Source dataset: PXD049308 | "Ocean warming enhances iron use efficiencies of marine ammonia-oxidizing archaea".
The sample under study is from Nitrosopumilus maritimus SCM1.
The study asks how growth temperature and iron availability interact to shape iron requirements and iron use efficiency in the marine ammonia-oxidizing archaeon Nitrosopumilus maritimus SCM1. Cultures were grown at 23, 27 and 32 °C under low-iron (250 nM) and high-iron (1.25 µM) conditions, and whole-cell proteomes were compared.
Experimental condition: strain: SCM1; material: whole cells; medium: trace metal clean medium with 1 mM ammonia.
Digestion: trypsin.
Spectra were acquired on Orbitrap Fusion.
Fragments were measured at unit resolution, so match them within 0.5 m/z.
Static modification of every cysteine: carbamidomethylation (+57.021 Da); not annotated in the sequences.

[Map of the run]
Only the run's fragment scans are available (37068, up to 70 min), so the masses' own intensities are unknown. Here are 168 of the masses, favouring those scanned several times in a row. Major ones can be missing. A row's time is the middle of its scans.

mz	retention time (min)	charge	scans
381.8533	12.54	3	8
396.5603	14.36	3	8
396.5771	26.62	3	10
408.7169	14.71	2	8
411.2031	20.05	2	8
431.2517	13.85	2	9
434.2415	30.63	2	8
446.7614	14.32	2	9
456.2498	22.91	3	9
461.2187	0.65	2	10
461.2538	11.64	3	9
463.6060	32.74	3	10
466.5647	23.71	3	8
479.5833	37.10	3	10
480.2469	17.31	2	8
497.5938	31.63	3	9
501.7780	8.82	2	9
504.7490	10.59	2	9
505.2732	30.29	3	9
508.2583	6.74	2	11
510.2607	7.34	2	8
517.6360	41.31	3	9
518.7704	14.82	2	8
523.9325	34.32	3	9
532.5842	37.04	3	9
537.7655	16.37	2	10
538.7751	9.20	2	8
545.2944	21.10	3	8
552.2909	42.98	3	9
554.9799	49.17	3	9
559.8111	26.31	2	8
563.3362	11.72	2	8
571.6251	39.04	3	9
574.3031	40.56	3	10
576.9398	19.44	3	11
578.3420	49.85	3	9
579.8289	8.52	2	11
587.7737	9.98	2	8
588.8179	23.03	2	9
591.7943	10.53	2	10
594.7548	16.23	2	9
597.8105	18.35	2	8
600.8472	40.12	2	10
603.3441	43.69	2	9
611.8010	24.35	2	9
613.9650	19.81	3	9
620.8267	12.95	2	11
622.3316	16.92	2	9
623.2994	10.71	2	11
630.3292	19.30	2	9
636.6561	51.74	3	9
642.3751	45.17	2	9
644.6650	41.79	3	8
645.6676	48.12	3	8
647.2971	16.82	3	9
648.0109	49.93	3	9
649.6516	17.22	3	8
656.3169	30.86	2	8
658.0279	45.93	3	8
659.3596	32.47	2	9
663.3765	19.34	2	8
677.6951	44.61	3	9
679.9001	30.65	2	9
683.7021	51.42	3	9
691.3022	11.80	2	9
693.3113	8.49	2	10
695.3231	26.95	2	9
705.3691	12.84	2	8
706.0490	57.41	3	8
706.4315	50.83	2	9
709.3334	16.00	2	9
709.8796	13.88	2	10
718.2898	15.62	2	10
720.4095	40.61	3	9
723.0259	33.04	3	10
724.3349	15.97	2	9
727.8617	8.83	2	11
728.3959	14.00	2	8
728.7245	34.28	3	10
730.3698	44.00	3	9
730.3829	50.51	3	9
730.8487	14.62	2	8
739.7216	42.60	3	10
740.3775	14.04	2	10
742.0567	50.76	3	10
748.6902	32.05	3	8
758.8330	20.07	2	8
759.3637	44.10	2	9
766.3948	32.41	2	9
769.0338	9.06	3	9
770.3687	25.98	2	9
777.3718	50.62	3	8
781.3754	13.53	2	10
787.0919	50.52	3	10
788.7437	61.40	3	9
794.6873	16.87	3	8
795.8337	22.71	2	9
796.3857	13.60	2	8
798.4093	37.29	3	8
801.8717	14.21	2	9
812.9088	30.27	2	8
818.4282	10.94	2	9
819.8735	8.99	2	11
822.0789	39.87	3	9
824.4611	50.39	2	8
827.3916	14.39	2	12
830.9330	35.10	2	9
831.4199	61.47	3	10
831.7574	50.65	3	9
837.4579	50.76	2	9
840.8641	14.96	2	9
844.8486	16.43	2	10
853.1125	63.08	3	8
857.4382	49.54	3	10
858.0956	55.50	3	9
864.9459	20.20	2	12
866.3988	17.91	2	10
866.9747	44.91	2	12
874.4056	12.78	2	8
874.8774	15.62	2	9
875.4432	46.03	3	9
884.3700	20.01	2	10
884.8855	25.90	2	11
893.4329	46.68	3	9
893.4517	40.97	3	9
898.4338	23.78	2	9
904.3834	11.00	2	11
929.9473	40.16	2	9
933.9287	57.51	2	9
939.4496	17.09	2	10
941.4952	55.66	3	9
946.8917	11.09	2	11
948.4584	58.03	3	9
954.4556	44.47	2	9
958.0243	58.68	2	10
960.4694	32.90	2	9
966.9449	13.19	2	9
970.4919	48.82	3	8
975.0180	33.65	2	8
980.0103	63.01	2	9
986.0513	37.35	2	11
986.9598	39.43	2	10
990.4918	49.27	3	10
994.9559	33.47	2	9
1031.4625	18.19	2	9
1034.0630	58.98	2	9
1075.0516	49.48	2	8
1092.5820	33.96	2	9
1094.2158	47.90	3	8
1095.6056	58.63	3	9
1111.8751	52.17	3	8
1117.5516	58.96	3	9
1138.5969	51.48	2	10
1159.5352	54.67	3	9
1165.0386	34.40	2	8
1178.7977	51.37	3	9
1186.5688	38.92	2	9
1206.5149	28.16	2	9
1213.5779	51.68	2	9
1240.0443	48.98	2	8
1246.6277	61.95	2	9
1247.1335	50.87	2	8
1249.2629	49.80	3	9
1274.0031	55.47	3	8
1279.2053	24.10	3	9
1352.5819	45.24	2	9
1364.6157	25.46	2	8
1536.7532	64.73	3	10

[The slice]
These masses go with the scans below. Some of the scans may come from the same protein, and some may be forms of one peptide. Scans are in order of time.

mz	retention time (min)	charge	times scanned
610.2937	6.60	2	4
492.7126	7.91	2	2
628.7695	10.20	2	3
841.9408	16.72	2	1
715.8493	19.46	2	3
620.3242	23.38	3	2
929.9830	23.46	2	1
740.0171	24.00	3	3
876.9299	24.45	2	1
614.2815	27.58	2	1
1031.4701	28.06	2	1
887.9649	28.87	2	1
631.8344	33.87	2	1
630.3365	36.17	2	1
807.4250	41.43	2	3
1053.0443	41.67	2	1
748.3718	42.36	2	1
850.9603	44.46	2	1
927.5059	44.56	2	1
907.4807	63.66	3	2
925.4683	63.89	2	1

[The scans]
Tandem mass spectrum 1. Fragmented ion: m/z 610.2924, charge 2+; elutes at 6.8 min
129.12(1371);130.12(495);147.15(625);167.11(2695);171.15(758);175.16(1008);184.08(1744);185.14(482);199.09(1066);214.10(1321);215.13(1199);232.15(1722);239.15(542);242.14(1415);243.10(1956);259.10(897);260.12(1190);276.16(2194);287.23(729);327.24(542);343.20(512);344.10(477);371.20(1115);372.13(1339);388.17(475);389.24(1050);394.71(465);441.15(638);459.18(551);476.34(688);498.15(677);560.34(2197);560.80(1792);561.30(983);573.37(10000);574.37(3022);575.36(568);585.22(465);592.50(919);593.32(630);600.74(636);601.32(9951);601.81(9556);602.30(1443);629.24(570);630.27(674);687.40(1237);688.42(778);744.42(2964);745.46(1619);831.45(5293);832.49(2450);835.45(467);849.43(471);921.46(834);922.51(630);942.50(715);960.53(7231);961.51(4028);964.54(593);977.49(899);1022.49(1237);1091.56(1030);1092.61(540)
Hits:
1. QMESGNPSITR [99%]
Peak assignments:
- 175.16: y_1
- 232.15: a_2
- 242.14: b_2-H2O
- 243.10: b_2-NH3
- 259.10: y_2-NH3
- 260.12: b_2
- 276.16: y_2
- 287.23: y_5²⁺
- 371.20: b_3-H2O
- 372.13: b_3-NH3
- 389.24: y_3 or b_3
- 459.18: b_4-NH3
- 476.34: y_4
- 573.37: y_5
- 574.37: y_5 isotope
- 601.32: parent-H2O²⁺
- 629.24: b_6-H2O
- 630.27: b_6-NH3
- 687.40: y_6
- 744.42: y_7
- 745.46: y_7 isotope
- 831.45: y_8
- 832.49: y_8 isotope
- 942.50: y_9-H2O
- 960.53: y_9
- 961.51: y_9 isotope
- 1091.56: y_10
- 1092.61: y_10 isotope

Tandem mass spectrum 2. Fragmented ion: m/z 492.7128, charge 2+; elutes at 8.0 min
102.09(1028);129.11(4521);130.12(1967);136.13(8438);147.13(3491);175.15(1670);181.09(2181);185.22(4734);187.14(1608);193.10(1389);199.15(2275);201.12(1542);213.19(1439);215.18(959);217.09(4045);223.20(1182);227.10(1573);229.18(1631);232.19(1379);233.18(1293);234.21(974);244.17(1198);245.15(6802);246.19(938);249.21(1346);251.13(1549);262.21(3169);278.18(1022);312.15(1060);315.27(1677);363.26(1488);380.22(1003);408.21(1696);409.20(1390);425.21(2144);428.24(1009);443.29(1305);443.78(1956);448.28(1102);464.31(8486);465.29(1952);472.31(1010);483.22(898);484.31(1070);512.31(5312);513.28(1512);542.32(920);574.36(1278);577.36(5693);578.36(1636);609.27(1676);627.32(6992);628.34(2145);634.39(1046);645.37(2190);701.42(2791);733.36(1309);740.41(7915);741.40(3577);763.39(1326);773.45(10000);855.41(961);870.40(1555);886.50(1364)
Hits:
1. EDLDSYDK [99%]
Peak assignments:
- 102.09: a_1
- 129.11: y_1-H2O
- 136.13: immonium Y
- 147.13: y_1
- 217.09: a_2
- 227.10: b_2-H2O
- 244.17: y_2-H2O
- 245.15: b_2
- 262.21: y_2
- 408.21: y_3-NH3
- 425.21: y_3
- 428.24: y_7²⁺
- 512.31: y_4
- 513.28: y_4 isotope
- 542.32: b_5-H2O
- 609.27: y_5-H2O
- 627.32: y_5
- 628.34: y_5 isotope
- 740.41: y_6
- 741.40: y_6 isotope
- 855.41: y_7

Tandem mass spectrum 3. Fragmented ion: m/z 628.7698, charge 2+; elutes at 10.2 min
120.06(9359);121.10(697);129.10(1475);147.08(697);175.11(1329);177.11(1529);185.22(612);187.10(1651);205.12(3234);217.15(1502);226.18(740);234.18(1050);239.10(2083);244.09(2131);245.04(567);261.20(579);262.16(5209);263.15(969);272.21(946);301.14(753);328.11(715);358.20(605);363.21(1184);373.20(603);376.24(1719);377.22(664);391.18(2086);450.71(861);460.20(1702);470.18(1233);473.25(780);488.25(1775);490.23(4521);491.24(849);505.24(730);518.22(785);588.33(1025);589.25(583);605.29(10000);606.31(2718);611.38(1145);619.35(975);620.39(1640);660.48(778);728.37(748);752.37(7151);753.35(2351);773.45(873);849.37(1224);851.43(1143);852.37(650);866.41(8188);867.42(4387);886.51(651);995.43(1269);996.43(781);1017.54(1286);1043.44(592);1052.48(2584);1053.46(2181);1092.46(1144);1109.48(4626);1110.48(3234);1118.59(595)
Hits:
1. FGGENFDNNSR [99%]
Peak assignments:
- 175.11: y_1
- 177.11: a_2
- 187.10: b_2-H2O
- 205.12: b_2
- 234.18: a_3
- 244.09: b_3-H2O
- 262.16: y_2 or b_3
- 358.20: y_3-H2O
- 363.21: a_4
- 373.20: b_4-H2O
- 376.24: y_3
- 391.18: b_4
- 473.25: y_4-NH3
- 488.25: b_5-NH3
- 490.23: y_4
- 491.24: y_4 isotope
- 505.24: b_5
- 588.33: y_5-NH3
- 605.29: y_5
- 606.31: y_5 isotope
- 752.37: y_6
- 753.35: y_6 isotope
- 849.37: y_7-NH3
- 866.41: y_7
- 867.42: y_7 isotope
- 995.43: y_8 or b_9
- 1052.48: y_9
- 1053.46: y_9 isotope
- 1092.46: y_10-NH3
- 1109.48: y_10
- 1110.48: y_10 isotope

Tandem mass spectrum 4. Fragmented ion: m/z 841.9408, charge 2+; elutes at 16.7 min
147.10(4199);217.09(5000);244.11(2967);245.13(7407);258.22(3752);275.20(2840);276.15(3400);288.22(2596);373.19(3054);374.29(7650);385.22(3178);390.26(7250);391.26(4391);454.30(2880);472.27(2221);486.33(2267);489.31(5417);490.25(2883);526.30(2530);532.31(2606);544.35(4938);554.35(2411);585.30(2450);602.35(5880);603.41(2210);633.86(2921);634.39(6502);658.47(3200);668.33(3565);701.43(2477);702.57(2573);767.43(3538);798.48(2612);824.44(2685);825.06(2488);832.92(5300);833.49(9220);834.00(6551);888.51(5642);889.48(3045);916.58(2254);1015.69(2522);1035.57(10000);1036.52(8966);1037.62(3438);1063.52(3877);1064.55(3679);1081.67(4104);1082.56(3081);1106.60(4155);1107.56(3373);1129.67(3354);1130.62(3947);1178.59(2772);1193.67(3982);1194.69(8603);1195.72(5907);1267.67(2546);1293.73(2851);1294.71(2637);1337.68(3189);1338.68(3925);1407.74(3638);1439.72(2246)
Hits:
1. STLDHNVNTVLVNEK [99%]
Peak assignments:
- 147.10: y_1
- 276.15: y_2
- 390.26: y_3
- 472.27: y_4-NH3
- 489.31: y_4
- 526.30: a_5
- 554.35: b_5
- 585.30: y_5-NH3
- 602.35: y_5
- 603.41: y_5 isotope
- 633.86: y_11²⁺
- 668.33: b_6
- 701.43: y_6
- 767.43: b_7
- 798.48: y_14²⁺
- 832.92: parent-H2O²⁺
- 916.58: y_8
- 1015.69: y_9
- 1063.52: b_10-H2O
- 1081.67: b_10
- 1082.56: b_10 isotope
- 1129.67: y_10
- 1194.69: b_11
- 1195.72: b_11 isotope
- 1293.73: b_12
- 1294.71: b_12 isotope
- 1407.74: b_13

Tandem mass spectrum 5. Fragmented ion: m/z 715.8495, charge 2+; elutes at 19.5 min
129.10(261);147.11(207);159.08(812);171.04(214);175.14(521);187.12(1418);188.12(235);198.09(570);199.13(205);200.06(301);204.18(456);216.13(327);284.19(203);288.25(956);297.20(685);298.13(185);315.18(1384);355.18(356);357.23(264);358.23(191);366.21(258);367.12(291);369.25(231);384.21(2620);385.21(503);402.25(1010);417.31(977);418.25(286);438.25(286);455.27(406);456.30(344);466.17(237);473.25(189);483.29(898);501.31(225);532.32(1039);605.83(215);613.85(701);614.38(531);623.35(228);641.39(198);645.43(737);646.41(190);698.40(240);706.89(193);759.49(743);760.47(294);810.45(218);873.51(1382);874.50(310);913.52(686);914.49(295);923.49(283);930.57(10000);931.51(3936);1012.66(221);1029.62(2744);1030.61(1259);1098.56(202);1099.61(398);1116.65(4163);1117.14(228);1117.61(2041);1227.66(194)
Hits:
1. DAQSVGNNLDELR [99%]
Peak assignments:
- 159.08: a_2
- 175.14: y_1
- 187.12: b_2
- 288.25: y_2
- 297.20: b_3-H2O
- 315.18: b_3
- 384.21: b_4-H2O
- 402.25: b_4
- 417.31: y_3
- 418.25: y_3 isotope
- 483.29: b_5-H2O
- 501.31: b_5
- 532.32: y_4
- 645.43: y_5
- 646.41: y_5 isotope
- 759.49: y_6
- 760.47: y_6 isotope
- 873.51: y_7
- 874.50: y_7 isotope
- 913.52: y_8-NH3
- 914.49: y_8-NH3 isotope
- 930.57: y_8
- 931.51: y_8 isotope
- 1012.66: y_9-NH3
- 1029.62: y_9
- 1030.61: y_9 isotope
- 1098.56: y_10-H2O
- 1099.61: y_10-NH3
- 1116.65: y_10
- 1227.66: y_11-NH3

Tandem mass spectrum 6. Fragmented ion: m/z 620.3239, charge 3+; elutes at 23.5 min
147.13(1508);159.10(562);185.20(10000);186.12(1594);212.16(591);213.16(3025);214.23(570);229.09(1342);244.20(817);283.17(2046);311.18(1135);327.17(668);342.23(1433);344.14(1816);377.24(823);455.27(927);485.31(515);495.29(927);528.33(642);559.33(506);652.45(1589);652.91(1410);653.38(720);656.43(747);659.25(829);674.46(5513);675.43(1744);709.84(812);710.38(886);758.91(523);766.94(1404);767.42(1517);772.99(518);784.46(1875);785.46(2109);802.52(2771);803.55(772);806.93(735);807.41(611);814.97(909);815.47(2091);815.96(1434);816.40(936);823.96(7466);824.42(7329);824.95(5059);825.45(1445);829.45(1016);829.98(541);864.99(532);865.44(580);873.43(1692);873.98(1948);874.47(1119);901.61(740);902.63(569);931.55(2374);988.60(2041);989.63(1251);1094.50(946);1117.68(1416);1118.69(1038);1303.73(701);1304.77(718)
Hits:
1. LVNNDWESVKPSLTEK [99%]
Peak assignments:
- 147.13: y_1
- 159.10: immonium W
- 185.20: a_2
- 213.16: b_2
- 327.17: b_3
- 377.24: y_3
- 528.33: a_5
- 652.45: y_11²⁺
- 656.43: y_6-H2O
- 674.46: y_6
- 675.43: y_6 isotope
- 709.84: y_12²⁺
- 766.94: y_13²⁺
- 784.46: y_7-H2O
- 785.46: y_7-NH3
- 802.52: y_7
- 803.55: y_7 isotope
- 814.97: y_14-H2O²⁺
- 823.96: y_14²⁺
- 873.43: y_15²⁺
- 901.61: y_8
- 988.60: y_9
- 989.63: y_9 isotope
- 1117.68: y_10
- 1118.69: y_10 isotope
- 1303.73: y_11
- 1304.77: y_11 isotope

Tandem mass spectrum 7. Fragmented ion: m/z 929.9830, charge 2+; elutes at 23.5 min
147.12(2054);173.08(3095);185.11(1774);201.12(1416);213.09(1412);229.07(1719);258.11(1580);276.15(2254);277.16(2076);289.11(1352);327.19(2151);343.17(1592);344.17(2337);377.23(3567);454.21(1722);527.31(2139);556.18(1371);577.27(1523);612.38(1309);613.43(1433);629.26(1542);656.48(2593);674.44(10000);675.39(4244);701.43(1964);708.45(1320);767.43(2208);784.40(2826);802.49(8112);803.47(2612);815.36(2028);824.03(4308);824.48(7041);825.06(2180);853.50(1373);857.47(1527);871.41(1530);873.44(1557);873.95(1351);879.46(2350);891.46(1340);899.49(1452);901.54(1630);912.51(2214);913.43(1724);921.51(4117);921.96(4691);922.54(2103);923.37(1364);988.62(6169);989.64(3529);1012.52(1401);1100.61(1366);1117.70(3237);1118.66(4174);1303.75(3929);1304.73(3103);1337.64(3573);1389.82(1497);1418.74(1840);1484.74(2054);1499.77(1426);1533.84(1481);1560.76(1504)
Same neutral mass as scan 6, in a different charge state and at about the same time. Shared peaks include that scan's y_6, y_7, y_8, y_9, y_10, y_11, y_14²⁺ and y_15²⁺.
Hits:
1. LVNNDWESVKPSLTEK [99%]
Peak assignments:
- 147.12: y_1
- 185.11: a_2
- 213.09: b_2
- 258.11: y_2-H2O
- 276.15: y_2
- 327.19: b_3
- 377.23: y_3
- 556.18: b_5
- 577.27: y_5
- 656.48: y_6-H2O
- 674.44: y_6
- 675.39: y_6 isotope
- 802.49: y_7
- 803.47: y_7 isotope
- 824.03: y_14²⁺
- 853.50: b_7-H2O
- 871.41: b_7
- 873.44: y_15²⁺
- 901.54: y_8
- 921.96: parent-NH3²⁺
- 988.62: y_9
- 989.64: y_9 isotope
- 1100.61: y_10-NH3
- 1117.70: y_10
- 1303.75: y_11
- 1304.73: y_11 isotope
- 1418.74: y_12

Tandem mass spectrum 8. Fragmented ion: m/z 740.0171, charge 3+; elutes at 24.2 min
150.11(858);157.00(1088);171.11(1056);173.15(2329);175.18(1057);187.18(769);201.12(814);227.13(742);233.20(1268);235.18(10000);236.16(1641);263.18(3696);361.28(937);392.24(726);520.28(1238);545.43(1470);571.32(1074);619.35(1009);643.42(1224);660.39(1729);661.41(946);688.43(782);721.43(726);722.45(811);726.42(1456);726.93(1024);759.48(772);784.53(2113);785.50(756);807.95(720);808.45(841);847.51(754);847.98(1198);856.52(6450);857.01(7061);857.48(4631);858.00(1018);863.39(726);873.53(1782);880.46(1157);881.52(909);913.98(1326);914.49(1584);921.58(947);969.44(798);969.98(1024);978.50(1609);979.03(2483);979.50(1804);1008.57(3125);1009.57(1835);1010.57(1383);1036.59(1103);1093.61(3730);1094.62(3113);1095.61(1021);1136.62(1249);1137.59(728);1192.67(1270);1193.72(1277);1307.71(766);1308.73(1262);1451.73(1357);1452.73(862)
Hits:
1. YVEDPYGSDVGYNVDEIKR [99%]
Peak assignments:
- 175.18: y_1
- 235.18: a_2
- 263.18: b_2
- 392.24: b_3
- 545.43: y_4
- 571.32: y_15³⁺
- 643.42: y_5-NH3
- 660.39: y_5
- 661.41: y_5 isotope
- 721.43: b_13-H2O²⁺
- 726.42: y_13²⁺
- 759.48: y_6
- 807.95: y_14²⁺
- 847.51: y_15-H2O²⁺
- 856.52: y_15²⁺
- 873.53: y_7
- 913.98: y_16²⁺
- 969.44: y_17-H2O²⁺
- 978.50: y_17²⁺
- 1036.59: y_8
- 1093.61: y_9
- 1094.62: y_9 isotope
- 1192.67: y_10
- 1307.71: y_11
- 1451.73: y_13
- 1452.73: y_13 isotope

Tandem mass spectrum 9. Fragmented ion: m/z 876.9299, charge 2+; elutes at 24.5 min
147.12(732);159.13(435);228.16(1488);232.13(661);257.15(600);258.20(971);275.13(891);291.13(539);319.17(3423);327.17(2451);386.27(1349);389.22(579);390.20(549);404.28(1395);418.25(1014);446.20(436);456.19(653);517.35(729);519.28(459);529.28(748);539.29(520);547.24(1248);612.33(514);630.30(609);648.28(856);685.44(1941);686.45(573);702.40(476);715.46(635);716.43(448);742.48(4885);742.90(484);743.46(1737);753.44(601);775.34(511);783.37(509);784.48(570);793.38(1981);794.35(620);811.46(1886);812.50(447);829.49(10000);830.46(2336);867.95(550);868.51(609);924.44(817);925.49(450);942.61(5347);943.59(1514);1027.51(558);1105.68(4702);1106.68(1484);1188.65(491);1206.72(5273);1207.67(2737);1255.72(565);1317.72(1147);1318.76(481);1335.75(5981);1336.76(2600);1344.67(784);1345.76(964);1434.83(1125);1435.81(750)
Hits:
1. TGCVETYISGPALEQK [99%]
Peak assignments:
- 147.12: y_1
- 159.13: b_2
- 257.15: y_2-H2O
- 258.20: y_2-NH3
- 275.13: y_2
- 291.13: a_3
- 319.17: b_3
- 386.27: y_3-H2O
- 404.28: y_3
- 418.25: b_4
- 517.35: y_4
- 519.28: a_5
- 529.28: b_5-H2O
- 547.24: b_5
- 630.30: b_6-H2O
- 648.28: b_6
- 685.44: y_6
- 686.45: y_6 isotope
- 742.48: y_7
- 783.37: a_7
- 793.38: b_7-H2O
- 811.46: b_7 or y_8-H2O
- 829.49: y_8
- 830.46: y_8 isotope
- 867.95: parent-H2O²⁺
- 924.44: b_8
- 942.61: y_9
- 943.59: y_9 isotope
- 1105.68: y_10
- 1106.68: y_10 isotope
- 1188.65: y_11-H2O
- 1206.72: y_11
- 1207.67: y_11 isotope
- 1317.72: y_12-H2O
- 1335.75: y_12
- 1336.76: y_12 isotope
- 1434.83: y_13
- 1435.81: y_13 isotope

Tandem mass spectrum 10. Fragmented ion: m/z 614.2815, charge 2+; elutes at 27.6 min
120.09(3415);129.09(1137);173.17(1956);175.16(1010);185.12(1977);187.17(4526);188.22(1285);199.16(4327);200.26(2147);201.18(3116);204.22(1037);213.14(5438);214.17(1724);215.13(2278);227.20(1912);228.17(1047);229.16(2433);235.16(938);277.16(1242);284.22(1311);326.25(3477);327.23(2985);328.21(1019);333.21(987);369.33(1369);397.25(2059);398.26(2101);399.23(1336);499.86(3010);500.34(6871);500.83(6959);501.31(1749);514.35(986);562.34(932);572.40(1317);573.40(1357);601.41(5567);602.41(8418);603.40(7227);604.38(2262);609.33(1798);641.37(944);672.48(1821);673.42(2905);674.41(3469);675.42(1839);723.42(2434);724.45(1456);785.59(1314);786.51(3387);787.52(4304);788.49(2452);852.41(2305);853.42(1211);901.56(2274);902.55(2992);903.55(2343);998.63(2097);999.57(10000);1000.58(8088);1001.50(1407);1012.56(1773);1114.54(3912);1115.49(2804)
Hits:
1. IDFENFEEGK [99%]
Peak assignments:
- 120.09: immonium F
- 129.09: y_1-H2O
- 201.18: a_2
- 204.22: y_2
- 229.16: b_2
- 333.21: y_3
- 500.34: y_8²⁺
- 601.41: b_5-H2O
- 609.33: y_5
- 723.42: y_6
- 724.45: y_6 isotope
- 852.41: y_7
- 853.42: y_7 isotope
- 999.57: y_8
- 1000.58: y_8 isotope
- 1114.54: y_9
- 1115.49: y_9 isotope

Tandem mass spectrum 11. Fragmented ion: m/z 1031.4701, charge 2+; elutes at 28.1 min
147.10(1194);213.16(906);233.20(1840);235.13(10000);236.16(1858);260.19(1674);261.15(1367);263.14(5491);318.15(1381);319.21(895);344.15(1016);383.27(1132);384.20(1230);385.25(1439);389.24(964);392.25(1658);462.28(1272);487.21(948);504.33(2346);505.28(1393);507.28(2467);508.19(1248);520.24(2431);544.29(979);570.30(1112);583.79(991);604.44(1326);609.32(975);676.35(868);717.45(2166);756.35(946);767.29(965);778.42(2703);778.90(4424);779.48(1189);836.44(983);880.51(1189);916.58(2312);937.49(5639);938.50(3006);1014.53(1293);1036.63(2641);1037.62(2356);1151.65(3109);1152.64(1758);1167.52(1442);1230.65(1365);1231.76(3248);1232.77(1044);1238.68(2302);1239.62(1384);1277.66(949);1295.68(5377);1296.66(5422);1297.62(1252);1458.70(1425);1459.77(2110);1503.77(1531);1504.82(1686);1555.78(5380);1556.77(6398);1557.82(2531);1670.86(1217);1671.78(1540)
Relative to scan 8, this peptide measures about 156.10 Da lighter. Shared peaks include scan 8's b_2 and b_3. Shifted by that mass: scan 8's y_4 to 389.24 (y_3 here), y_5 to 504.33 (y_4 here), y_7 to 717.45 (y_6 here), y_8 to 880.51 (y_7 here), y_9 to 937.49 (y_8 here).
Hits:
1. YVEDPYGSDVGYNVDEIK [99%]
Peak assignments:
- 147.10: y_1
- 235.13: a_2
- 260.19: y_2
- 263.14: b_2
- 389.24: y_3
- 392.25: b_3
- 487.21: y_4-NH3
- 504.33: y_4
- 507.28: b_4
- 604.44: b_5
- 717.45: y_6
- 767.29: b_6
- 778.42: y_14²⁺
- 880.51: y_7
- 937.49: y_8
- 938.50: y_8 isotope
- 1036.63: y_9
- 1151.65: y_10
- 1152.64: y_10 isotope
- 1238.68: y_11
- 1239.62: y_11 isotope
- 1277.66: y_12-H2O
- 1295.68: y_12
- 1296.66: y_12 isotope
- 1458.70: y_13
- 1459.77: b_13
- 1555.78: y_14
- 1556.77: y_14 isotope
- 1670.86: y_15
- 1671.78: y_15 isotope

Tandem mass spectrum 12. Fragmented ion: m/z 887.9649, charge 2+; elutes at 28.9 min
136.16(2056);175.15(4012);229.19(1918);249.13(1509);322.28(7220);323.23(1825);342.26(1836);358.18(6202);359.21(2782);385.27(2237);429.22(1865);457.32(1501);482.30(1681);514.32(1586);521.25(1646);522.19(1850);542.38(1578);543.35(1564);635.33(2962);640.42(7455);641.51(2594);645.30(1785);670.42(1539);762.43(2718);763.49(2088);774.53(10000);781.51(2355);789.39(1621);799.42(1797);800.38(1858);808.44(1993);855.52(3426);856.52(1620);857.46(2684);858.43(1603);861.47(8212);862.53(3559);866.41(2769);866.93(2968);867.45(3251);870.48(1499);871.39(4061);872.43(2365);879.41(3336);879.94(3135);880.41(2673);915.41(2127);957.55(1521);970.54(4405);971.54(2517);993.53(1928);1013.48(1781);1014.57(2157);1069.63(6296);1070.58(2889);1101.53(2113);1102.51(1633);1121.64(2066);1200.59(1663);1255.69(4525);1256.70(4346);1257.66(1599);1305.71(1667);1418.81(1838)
Hits:
1. VEEIALKDDPSGLFNK [90%]
Peak assignments:
- 229.19: b_2
- 358.18: b_3
- 514.32: a_5
- 521.25: y_4
- 542.38: b_5
- 762.43: y_7
- 879.41: parent-H2O²⁺
- 879.94: parent-NH3²⁺
- 1013.48: b_9

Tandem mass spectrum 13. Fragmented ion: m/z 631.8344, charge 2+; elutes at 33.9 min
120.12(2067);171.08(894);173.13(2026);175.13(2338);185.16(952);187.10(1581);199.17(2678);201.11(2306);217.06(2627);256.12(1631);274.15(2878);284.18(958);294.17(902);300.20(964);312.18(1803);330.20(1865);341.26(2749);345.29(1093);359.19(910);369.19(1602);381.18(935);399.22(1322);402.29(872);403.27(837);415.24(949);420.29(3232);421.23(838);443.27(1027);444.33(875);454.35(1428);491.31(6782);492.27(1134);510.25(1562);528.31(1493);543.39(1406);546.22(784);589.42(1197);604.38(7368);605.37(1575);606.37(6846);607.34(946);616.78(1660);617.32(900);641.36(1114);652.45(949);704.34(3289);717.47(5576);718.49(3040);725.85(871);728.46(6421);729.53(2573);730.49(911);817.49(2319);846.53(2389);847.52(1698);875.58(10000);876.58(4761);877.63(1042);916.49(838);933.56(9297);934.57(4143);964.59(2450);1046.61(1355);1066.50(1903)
Hits:
1. ESISELLASSAR [99%]
Peak assignments:
- 175.13: y_1
- 199.17: b_2-H2O
- 217.06: b_2
- 312.18: b_3-H2O
- 330.20: b_3
- 399.22: b_4-H2O
- 402.29: y_4-H2O
- 420.29: y_4
- 421.23: y_4 isotope
- 491.31: y_5
- 492.27: y_5 isotope
- 528.31: b_5-H2O
- 546.22: b_5
- 604.38: y_6
- 605.37: y_6 isotope
- 641.36: b_6-H2O
- 717.47: y_7
- 718.49: y_7 isotope
- 846.53: y_8
- 916.49: y_9-NH3
- 933.56: y_9
- 934.57: y_9 isotope
- 1046.61: y_10

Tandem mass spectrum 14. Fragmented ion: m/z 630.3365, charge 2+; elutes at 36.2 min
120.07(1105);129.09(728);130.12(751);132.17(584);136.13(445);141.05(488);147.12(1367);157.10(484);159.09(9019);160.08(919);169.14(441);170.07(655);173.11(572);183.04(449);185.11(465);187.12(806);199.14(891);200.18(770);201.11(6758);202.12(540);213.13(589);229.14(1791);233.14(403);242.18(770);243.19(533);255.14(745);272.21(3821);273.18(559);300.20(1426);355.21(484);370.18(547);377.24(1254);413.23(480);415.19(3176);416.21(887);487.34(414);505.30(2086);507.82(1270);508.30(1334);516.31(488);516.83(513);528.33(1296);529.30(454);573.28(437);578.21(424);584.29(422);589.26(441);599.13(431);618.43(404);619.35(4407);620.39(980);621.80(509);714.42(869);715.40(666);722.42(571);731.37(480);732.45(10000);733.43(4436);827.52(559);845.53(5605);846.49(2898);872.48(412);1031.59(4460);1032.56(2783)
Hits:
1. DIWILNGATEK [99%]
Peak assignments:
- 129.09: y_1-H2O
- 130.12: y_1-NH3
- 147.12: y_1
- 159.09: immonium W
- 201.11: a_2
- 229.14: b_2
- 377.24: y_3
- 415.19: b_3
- 416.21: b_3 isotope
- 487.34: y_5-H2O
- 505.30: y_5
- 516.31: y_9²⁺
- 528.33: b_4
- 529.30: b_4 isotope
- 619.35: y_6
- 620.39: y_6 isotope
- 714.42: y_7-H2O
- 732.45: y_7
- 733.43: y_7 isotope
- 827.52: y_8-H2O
- 845.53: y_8
- 846.49: y_8 isotope
- 1031.59: y_9
- 1032.56: y_9 isotope

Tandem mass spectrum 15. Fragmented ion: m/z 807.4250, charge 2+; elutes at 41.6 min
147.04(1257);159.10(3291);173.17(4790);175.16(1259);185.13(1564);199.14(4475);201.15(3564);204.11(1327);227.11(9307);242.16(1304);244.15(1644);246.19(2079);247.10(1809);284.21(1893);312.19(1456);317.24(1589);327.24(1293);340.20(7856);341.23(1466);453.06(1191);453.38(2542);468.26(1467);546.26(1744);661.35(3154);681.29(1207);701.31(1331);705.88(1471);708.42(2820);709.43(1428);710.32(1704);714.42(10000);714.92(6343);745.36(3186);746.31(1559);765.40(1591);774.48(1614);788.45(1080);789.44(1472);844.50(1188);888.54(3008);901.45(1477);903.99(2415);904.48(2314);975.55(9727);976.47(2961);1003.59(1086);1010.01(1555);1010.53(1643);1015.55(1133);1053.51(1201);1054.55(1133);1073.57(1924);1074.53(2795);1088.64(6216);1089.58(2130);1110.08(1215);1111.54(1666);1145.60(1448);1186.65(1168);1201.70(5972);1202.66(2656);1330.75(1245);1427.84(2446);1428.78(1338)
Hits:
1. SVPEILSNLDNDIGK [99%]
Peak assignments:
- 147.04: y_1
- 159.10: a_2
- 204.11: y_2
- 284.21: b_3
- 317.24: y_3
- 546.26: y_5
- 661.35: y_6
- 708.42: b_7-H2O
- 709.43: b_7-H2O isotope
- 714.42: y_13²⁺
- 774.48: y_7
- 888.54: y_8
- 975.55: y_9
- 976.47: y_9 isotope
- 1088.64: y_10
- 1089.58: y_10 isotope
- 1201.70: y_11
- 1202.66: y_11 isotope
- 1330.75: y_12
- 1427.84: y_13
- 1428.78: y_13 isotope

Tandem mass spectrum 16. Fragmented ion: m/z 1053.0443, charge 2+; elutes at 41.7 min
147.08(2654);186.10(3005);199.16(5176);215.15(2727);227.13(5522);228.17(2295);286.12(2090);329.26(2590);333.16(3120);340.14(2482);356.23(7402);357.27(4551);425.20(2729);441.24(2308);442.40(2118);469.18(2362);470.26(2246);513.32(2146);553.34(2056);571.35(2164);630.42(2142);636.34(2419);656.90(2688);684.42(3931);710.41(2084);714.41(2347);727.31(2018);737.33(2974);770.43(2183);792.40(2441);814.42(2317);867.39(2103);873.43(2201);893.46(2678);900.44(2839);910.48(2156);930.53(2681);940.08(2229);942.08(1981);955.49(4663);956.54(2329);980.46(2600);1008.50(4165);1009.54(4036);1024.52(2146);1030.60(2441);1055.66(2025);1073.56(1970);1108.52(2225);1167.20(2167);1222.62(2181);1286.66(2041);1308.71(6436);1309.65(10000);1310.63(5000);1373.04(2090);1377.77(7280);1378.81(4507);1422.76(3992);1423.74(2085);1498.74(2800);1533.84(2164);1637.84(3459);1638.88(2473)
Hits:
1. IIEISQISNVDSGLTSDWK [99%]
Peak assignments:
- 147.08: y_1
- 199.16: a_2
- 227.13: b_2
- 333.16: y_2
- 356.23: b_3
- 441.24: a_4
- 469.18: b_4
- 636.34: y_5
- 684.42: b_6
- 893.46: y_8
- 940.08: y_17²⁺
- 980.46: b_9-H2O
- 1008.50: y_9
- 1308.71: y_12

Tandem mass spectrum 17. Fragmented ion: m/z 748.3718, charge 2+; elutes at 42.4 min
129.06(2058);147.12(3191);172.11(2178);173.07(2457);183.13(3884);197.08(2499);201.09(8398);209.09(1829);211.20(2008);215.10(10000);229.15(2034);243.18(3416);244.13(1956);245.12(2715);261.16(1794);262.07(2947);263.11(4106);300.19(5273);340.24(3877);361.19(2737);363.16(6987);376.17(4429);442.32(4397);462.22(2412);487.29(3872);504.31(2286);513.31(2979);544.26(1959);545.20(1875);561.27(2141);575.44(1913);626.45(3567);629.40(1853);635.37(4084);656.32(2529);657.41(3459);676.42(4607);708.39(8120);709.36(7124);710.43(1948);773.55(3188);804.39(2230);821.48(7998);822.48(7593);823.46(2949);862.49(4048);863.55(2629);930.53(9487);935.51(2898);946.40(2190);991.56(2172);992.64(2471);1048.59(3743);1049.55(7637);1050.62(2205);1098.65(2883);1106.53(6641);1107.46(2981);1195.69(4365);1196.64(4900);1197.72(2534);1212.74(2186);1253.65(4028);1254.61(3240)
Hits:
1. ELFDEWTLVSEK [99%]
Peak assignments:
- 129.06: y_1-H2O
- 147.12: y_1
- 215.10: a_2
- 243.18: b_2
- 363.16: y_3
- 462.22: y_4
- 487.29: b_4-H2O or y_8-H2O²⁺
- 575.44: y_5
- 676.42: y_6
- 862.49: y_7
- 863.55: y_7 isotope
- 991.56: y_8
- 1106.53: y_9
- 1107.46: y_9 isotope
- 1253.65: y_10
- 1254.61: y_10 isotope

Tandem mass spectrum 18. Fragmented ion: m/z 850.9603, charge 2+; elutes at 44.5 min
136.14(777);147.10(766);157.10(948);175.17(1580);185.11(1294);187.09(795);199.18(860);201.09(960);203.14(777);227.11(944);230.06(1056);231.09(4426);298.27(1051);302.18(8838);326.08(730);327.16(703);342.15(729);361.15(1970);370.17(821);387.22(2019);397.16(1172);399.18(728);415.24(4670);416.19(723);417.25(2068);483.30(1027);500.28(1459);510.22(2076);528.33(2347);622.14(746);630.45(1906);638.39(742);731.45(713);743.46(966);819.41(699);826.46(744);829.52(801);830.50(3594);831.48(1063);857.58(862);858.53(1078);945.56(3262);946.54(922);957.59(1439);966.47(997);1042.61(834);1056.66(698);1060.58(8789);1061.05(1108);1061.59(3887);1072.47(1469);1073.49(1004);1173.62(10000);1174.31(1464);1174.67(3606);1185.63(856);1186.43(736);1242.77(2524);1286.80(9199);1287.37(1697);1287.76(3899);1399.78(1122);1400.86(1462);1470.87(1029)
Hits:
1. TEAILLDDSLNVLER [99%]
Peak assignments:
- 157.10: y_1-H2O
- 175.17: y_1
- 203.14: a_2
- 231.09: b_2
- 302.18: b_3
- 387.22: a_4
- 397.16: b_4-H2O
- 399.18: y_3-H2O
- 415.24: b_4
- 416.19: b_4 isotope
- 417.25: y_3
- 500.28: a_5
- 510.22: b_5-H2O
- 528.33: b_5
- 630.45: y_5
- 743.46: y_6
- 830.50: y_7
- 831.48: y_7 isotope
- 945.56: y_8
- 946.54: y_8 isotope
- 1042.61: y_9-H2O
- 1060.58: y_9
- 1173.62: y_10
- 1185.63: b_11
- 1286.80: y_11
- 1399.78: y_12
- 1470.87: y_13

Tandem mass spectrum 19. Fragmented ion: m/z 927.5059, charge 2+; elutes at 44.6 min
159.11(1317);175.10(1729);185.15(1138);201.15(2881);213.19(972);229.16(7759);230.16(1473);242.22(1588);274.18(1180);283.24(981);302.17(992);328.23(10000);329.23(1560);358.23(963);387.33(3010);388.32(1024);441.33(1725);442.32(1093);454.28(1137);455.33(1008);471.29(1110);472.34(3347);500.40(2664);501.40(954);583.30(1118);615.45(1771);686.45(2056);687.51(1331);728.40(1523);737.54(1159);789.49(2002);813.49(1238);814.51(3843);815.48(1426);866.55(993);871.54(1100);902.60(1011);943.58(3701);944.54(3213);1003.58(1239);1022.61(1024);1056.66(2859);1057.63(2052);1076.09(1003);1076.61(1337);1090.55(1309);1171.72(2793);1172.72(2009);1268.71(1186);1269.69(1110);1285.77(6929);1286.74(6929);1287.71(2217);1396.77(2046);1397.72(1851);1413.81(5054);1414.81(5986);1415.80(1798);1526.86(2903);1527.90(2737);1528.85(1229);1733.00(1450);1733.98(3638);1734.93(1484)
Hits:
1. DLVIQNDLEQADILVR [99%]
Peak assignments:
- 175.10: y_1
- 201.15: a_2
- 229.16: b_2
- 274.18: y_2
- 328.23: b_3
- 387.33: y_3
- 388.32: y_3 isotope
- 441.33: b_4
- 472.34: y_8²⁺
- 500.40: y_4
- 501.40: y_4 isotope
- 615.45: y_5
- 686.45: y_6
- 813.49: y_14²⁺
- 814.51: y_7
- 815.48: y_7 isotope
- 943.58: y_8
- 1022.61: b_9-H2O
- 1056.66: y_9
- 1057.63: y_9 isotope
- 1171.72: y_10
- 1172.72: y_10 isotope
- 1268.71: y_11-NH3
- 1269.69: y_11-NH3 isotope
- 1285.77: y_11
- 1286.74: y_11 isotope
- 1396.77: y_12-NH3
- 1397.72: y_12-NH3 isotope
- 1413.81: y_12
- 1526.86: y_13
- 1527.90: y_13 isotope

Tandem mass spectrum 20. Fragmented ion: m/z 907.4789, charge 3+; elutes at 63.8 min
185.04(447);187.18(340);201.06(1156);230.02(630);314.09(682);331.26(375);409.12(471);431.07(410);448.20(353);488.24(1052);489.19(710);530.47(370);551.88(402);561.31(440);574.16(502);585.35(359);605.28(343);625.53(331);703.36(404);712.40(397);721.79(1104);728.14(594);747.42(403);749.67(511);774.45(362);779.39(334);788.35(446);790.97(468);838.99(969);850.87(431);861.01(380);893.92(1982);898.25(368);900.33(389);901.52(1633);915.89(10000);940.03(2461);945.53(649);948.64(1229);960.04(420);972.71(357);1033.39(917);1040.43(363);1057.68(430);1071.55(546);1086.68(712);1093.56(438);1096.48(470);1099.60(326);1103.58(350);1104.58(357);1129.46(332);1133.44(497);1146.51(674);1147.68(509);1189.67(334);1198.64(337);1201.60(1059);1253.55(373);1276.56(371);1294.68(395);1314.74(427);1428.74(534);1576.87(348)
Hits:
1. AELQADYQNLFLIDNALNILETAK [99%]
Peak assignments:
- 201.06: b_2
- 314.09: b_3
- 448.20: y_4
- 561.31: y_5
- 788.35: y_7
- 1033.39: b_9
- 1071.55: b_19-H2O²⁺
- 1086.68: y_10
- 1104.58: y_19²⁺
- 1129.46: b_10-NH3
- 1146.51: b_10
- 1147.68: b_10 isotope
- 1201.60: y_11
- 1276.56: b_11-NH3
- 1314.74: y_12

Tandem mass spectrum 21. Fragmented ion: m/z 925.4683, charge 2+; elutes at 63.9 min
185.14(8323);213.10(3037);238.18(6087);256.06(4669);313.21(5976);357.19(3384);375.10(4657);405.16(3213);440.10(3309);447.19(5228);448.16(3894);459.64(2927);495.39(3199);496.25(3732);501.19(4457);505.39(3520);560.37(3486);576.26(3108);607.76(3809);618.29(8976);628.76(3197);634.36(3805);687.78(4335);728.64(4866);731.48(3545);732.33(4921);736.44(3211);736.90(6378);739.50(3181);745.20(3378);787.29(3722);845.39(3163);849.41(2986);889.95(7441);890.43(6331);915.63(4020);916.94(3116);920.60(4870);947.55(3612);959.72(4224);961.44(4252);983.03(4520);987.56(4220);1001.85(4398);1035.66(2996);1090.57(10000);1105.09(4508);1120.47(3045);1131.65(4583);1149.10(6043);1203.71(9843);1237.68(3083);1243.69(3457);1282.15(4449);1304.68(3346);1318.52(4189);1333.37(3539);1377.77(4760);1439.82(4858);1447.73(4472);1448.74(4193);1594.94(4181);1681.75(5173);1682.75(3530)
Hits:
1. APSFDELEETLLNLMK [99%]
Peak assignments:
- 256.06: b_3
- 505.39: y_4
- 618.29: y_5
- 731.48: y_6
- 732.33: a_7
- 889.95: y_15²⁺
- 961.44: y_8
- 1090.57: y_9
- 1203.71: y_10
- 1447.73: y_12
- 1448.74: y_12 isotope
- 1594.94: y_13
- 1681.75: y_14
- 1682.75: y_14 isotope

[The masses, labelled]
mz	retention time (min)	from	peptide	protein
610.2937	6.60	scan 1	QMESGNPSITR	Uncharacterized protein (A9A397)
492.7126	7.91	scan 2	EDLDSYDK	Uncharacterized protein (A9A397)
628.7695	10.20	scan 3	FGGENFDNNSR	Uncharacterized protein (A9A397)
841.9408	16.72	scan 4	STLDHNVNTVLVNEK	Uncharacterized protein (A9A157)
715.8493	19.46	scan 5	DAQSVGNNLDELR	Uncharacterized protein (A9A397)
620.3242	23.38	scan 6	LVNNDWESVKPSLTEK	Uncharacterized protein (A9A397)
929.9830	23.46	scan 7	LVNNDWESVKPSLTEK	Uncharacterized protein (A9A397)
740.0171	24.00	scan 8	YVEDPYGSDVGYNVDEIKR	Uncharacterized protein (A9A397)
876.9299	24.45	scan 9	TGCVETYISGPALEQK	ROK family protein (A9A5Z4)
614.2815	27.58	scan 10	IDFENFEEGK	Uncharacterized protein (A9A157)
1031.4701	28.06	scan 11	YVEDPYGSDVGYNVDEIK	Uncharacterized protein (A9A397)
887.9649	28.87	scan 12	VEEIALKDDPSGLFNK	Uncharacterized protein (A9A397)
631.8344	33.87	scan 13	ESISELLASSAR	Uncharacterized protein (A9A397)
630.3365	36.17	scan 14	DIWILNGATEK	Uncharacterized protein (A9A397)
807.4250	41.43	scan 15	SVPEILSNLDNDIGK	ROK family protein (A9A5Z4)
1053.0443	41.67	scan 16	IIEISQISNVDSGLTSDWK	Uncharacterized protein (A9A397)
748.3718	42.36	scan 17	ELFDEWTLVSEK	Uncharacterized protein (A9A397)
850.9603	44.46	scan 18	TEAILLDDSLNVLER	ROK family protein (A9A5Z4)
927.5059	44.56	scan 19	DLVIQNDLEQADILVR	Uncharacterized protein (A9A397)
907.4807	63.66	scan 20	AELQADYQNLFLIDNALNILETAK	Uncharacterized protein (A9A397)
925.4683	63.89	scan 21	APSFDELEETLLNLMK	Uncharacterized protein (A9A397)

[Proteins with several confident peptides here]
- Scans 1, 2, 3, 5, 6, 7, 8, 11, 12, 13, 14, 16, 17, 19, 20 and 21: 15 peptides of Uncharacterized protein (Nmar_0630, A9A397). These scans cover residues 247-262, 318-345, 423-441, 491-525, 545-552, 602-648, 729-739, 835-845, 861-873 and 926-941 of its 970 residues.
- Scans 4 and 10: 2 peptides of Uncharacterized protein (Nmar_0118, A9A157). These scans cover residues 441-455 and 517-526 of its 526 residues.
- Scans 9, 15 and 18: 3 peptides of ROK family protein (Nmar_1576, A9A5Z4). These scans cover residues 14-28, 173-188 and 198-212 of its 289 residues.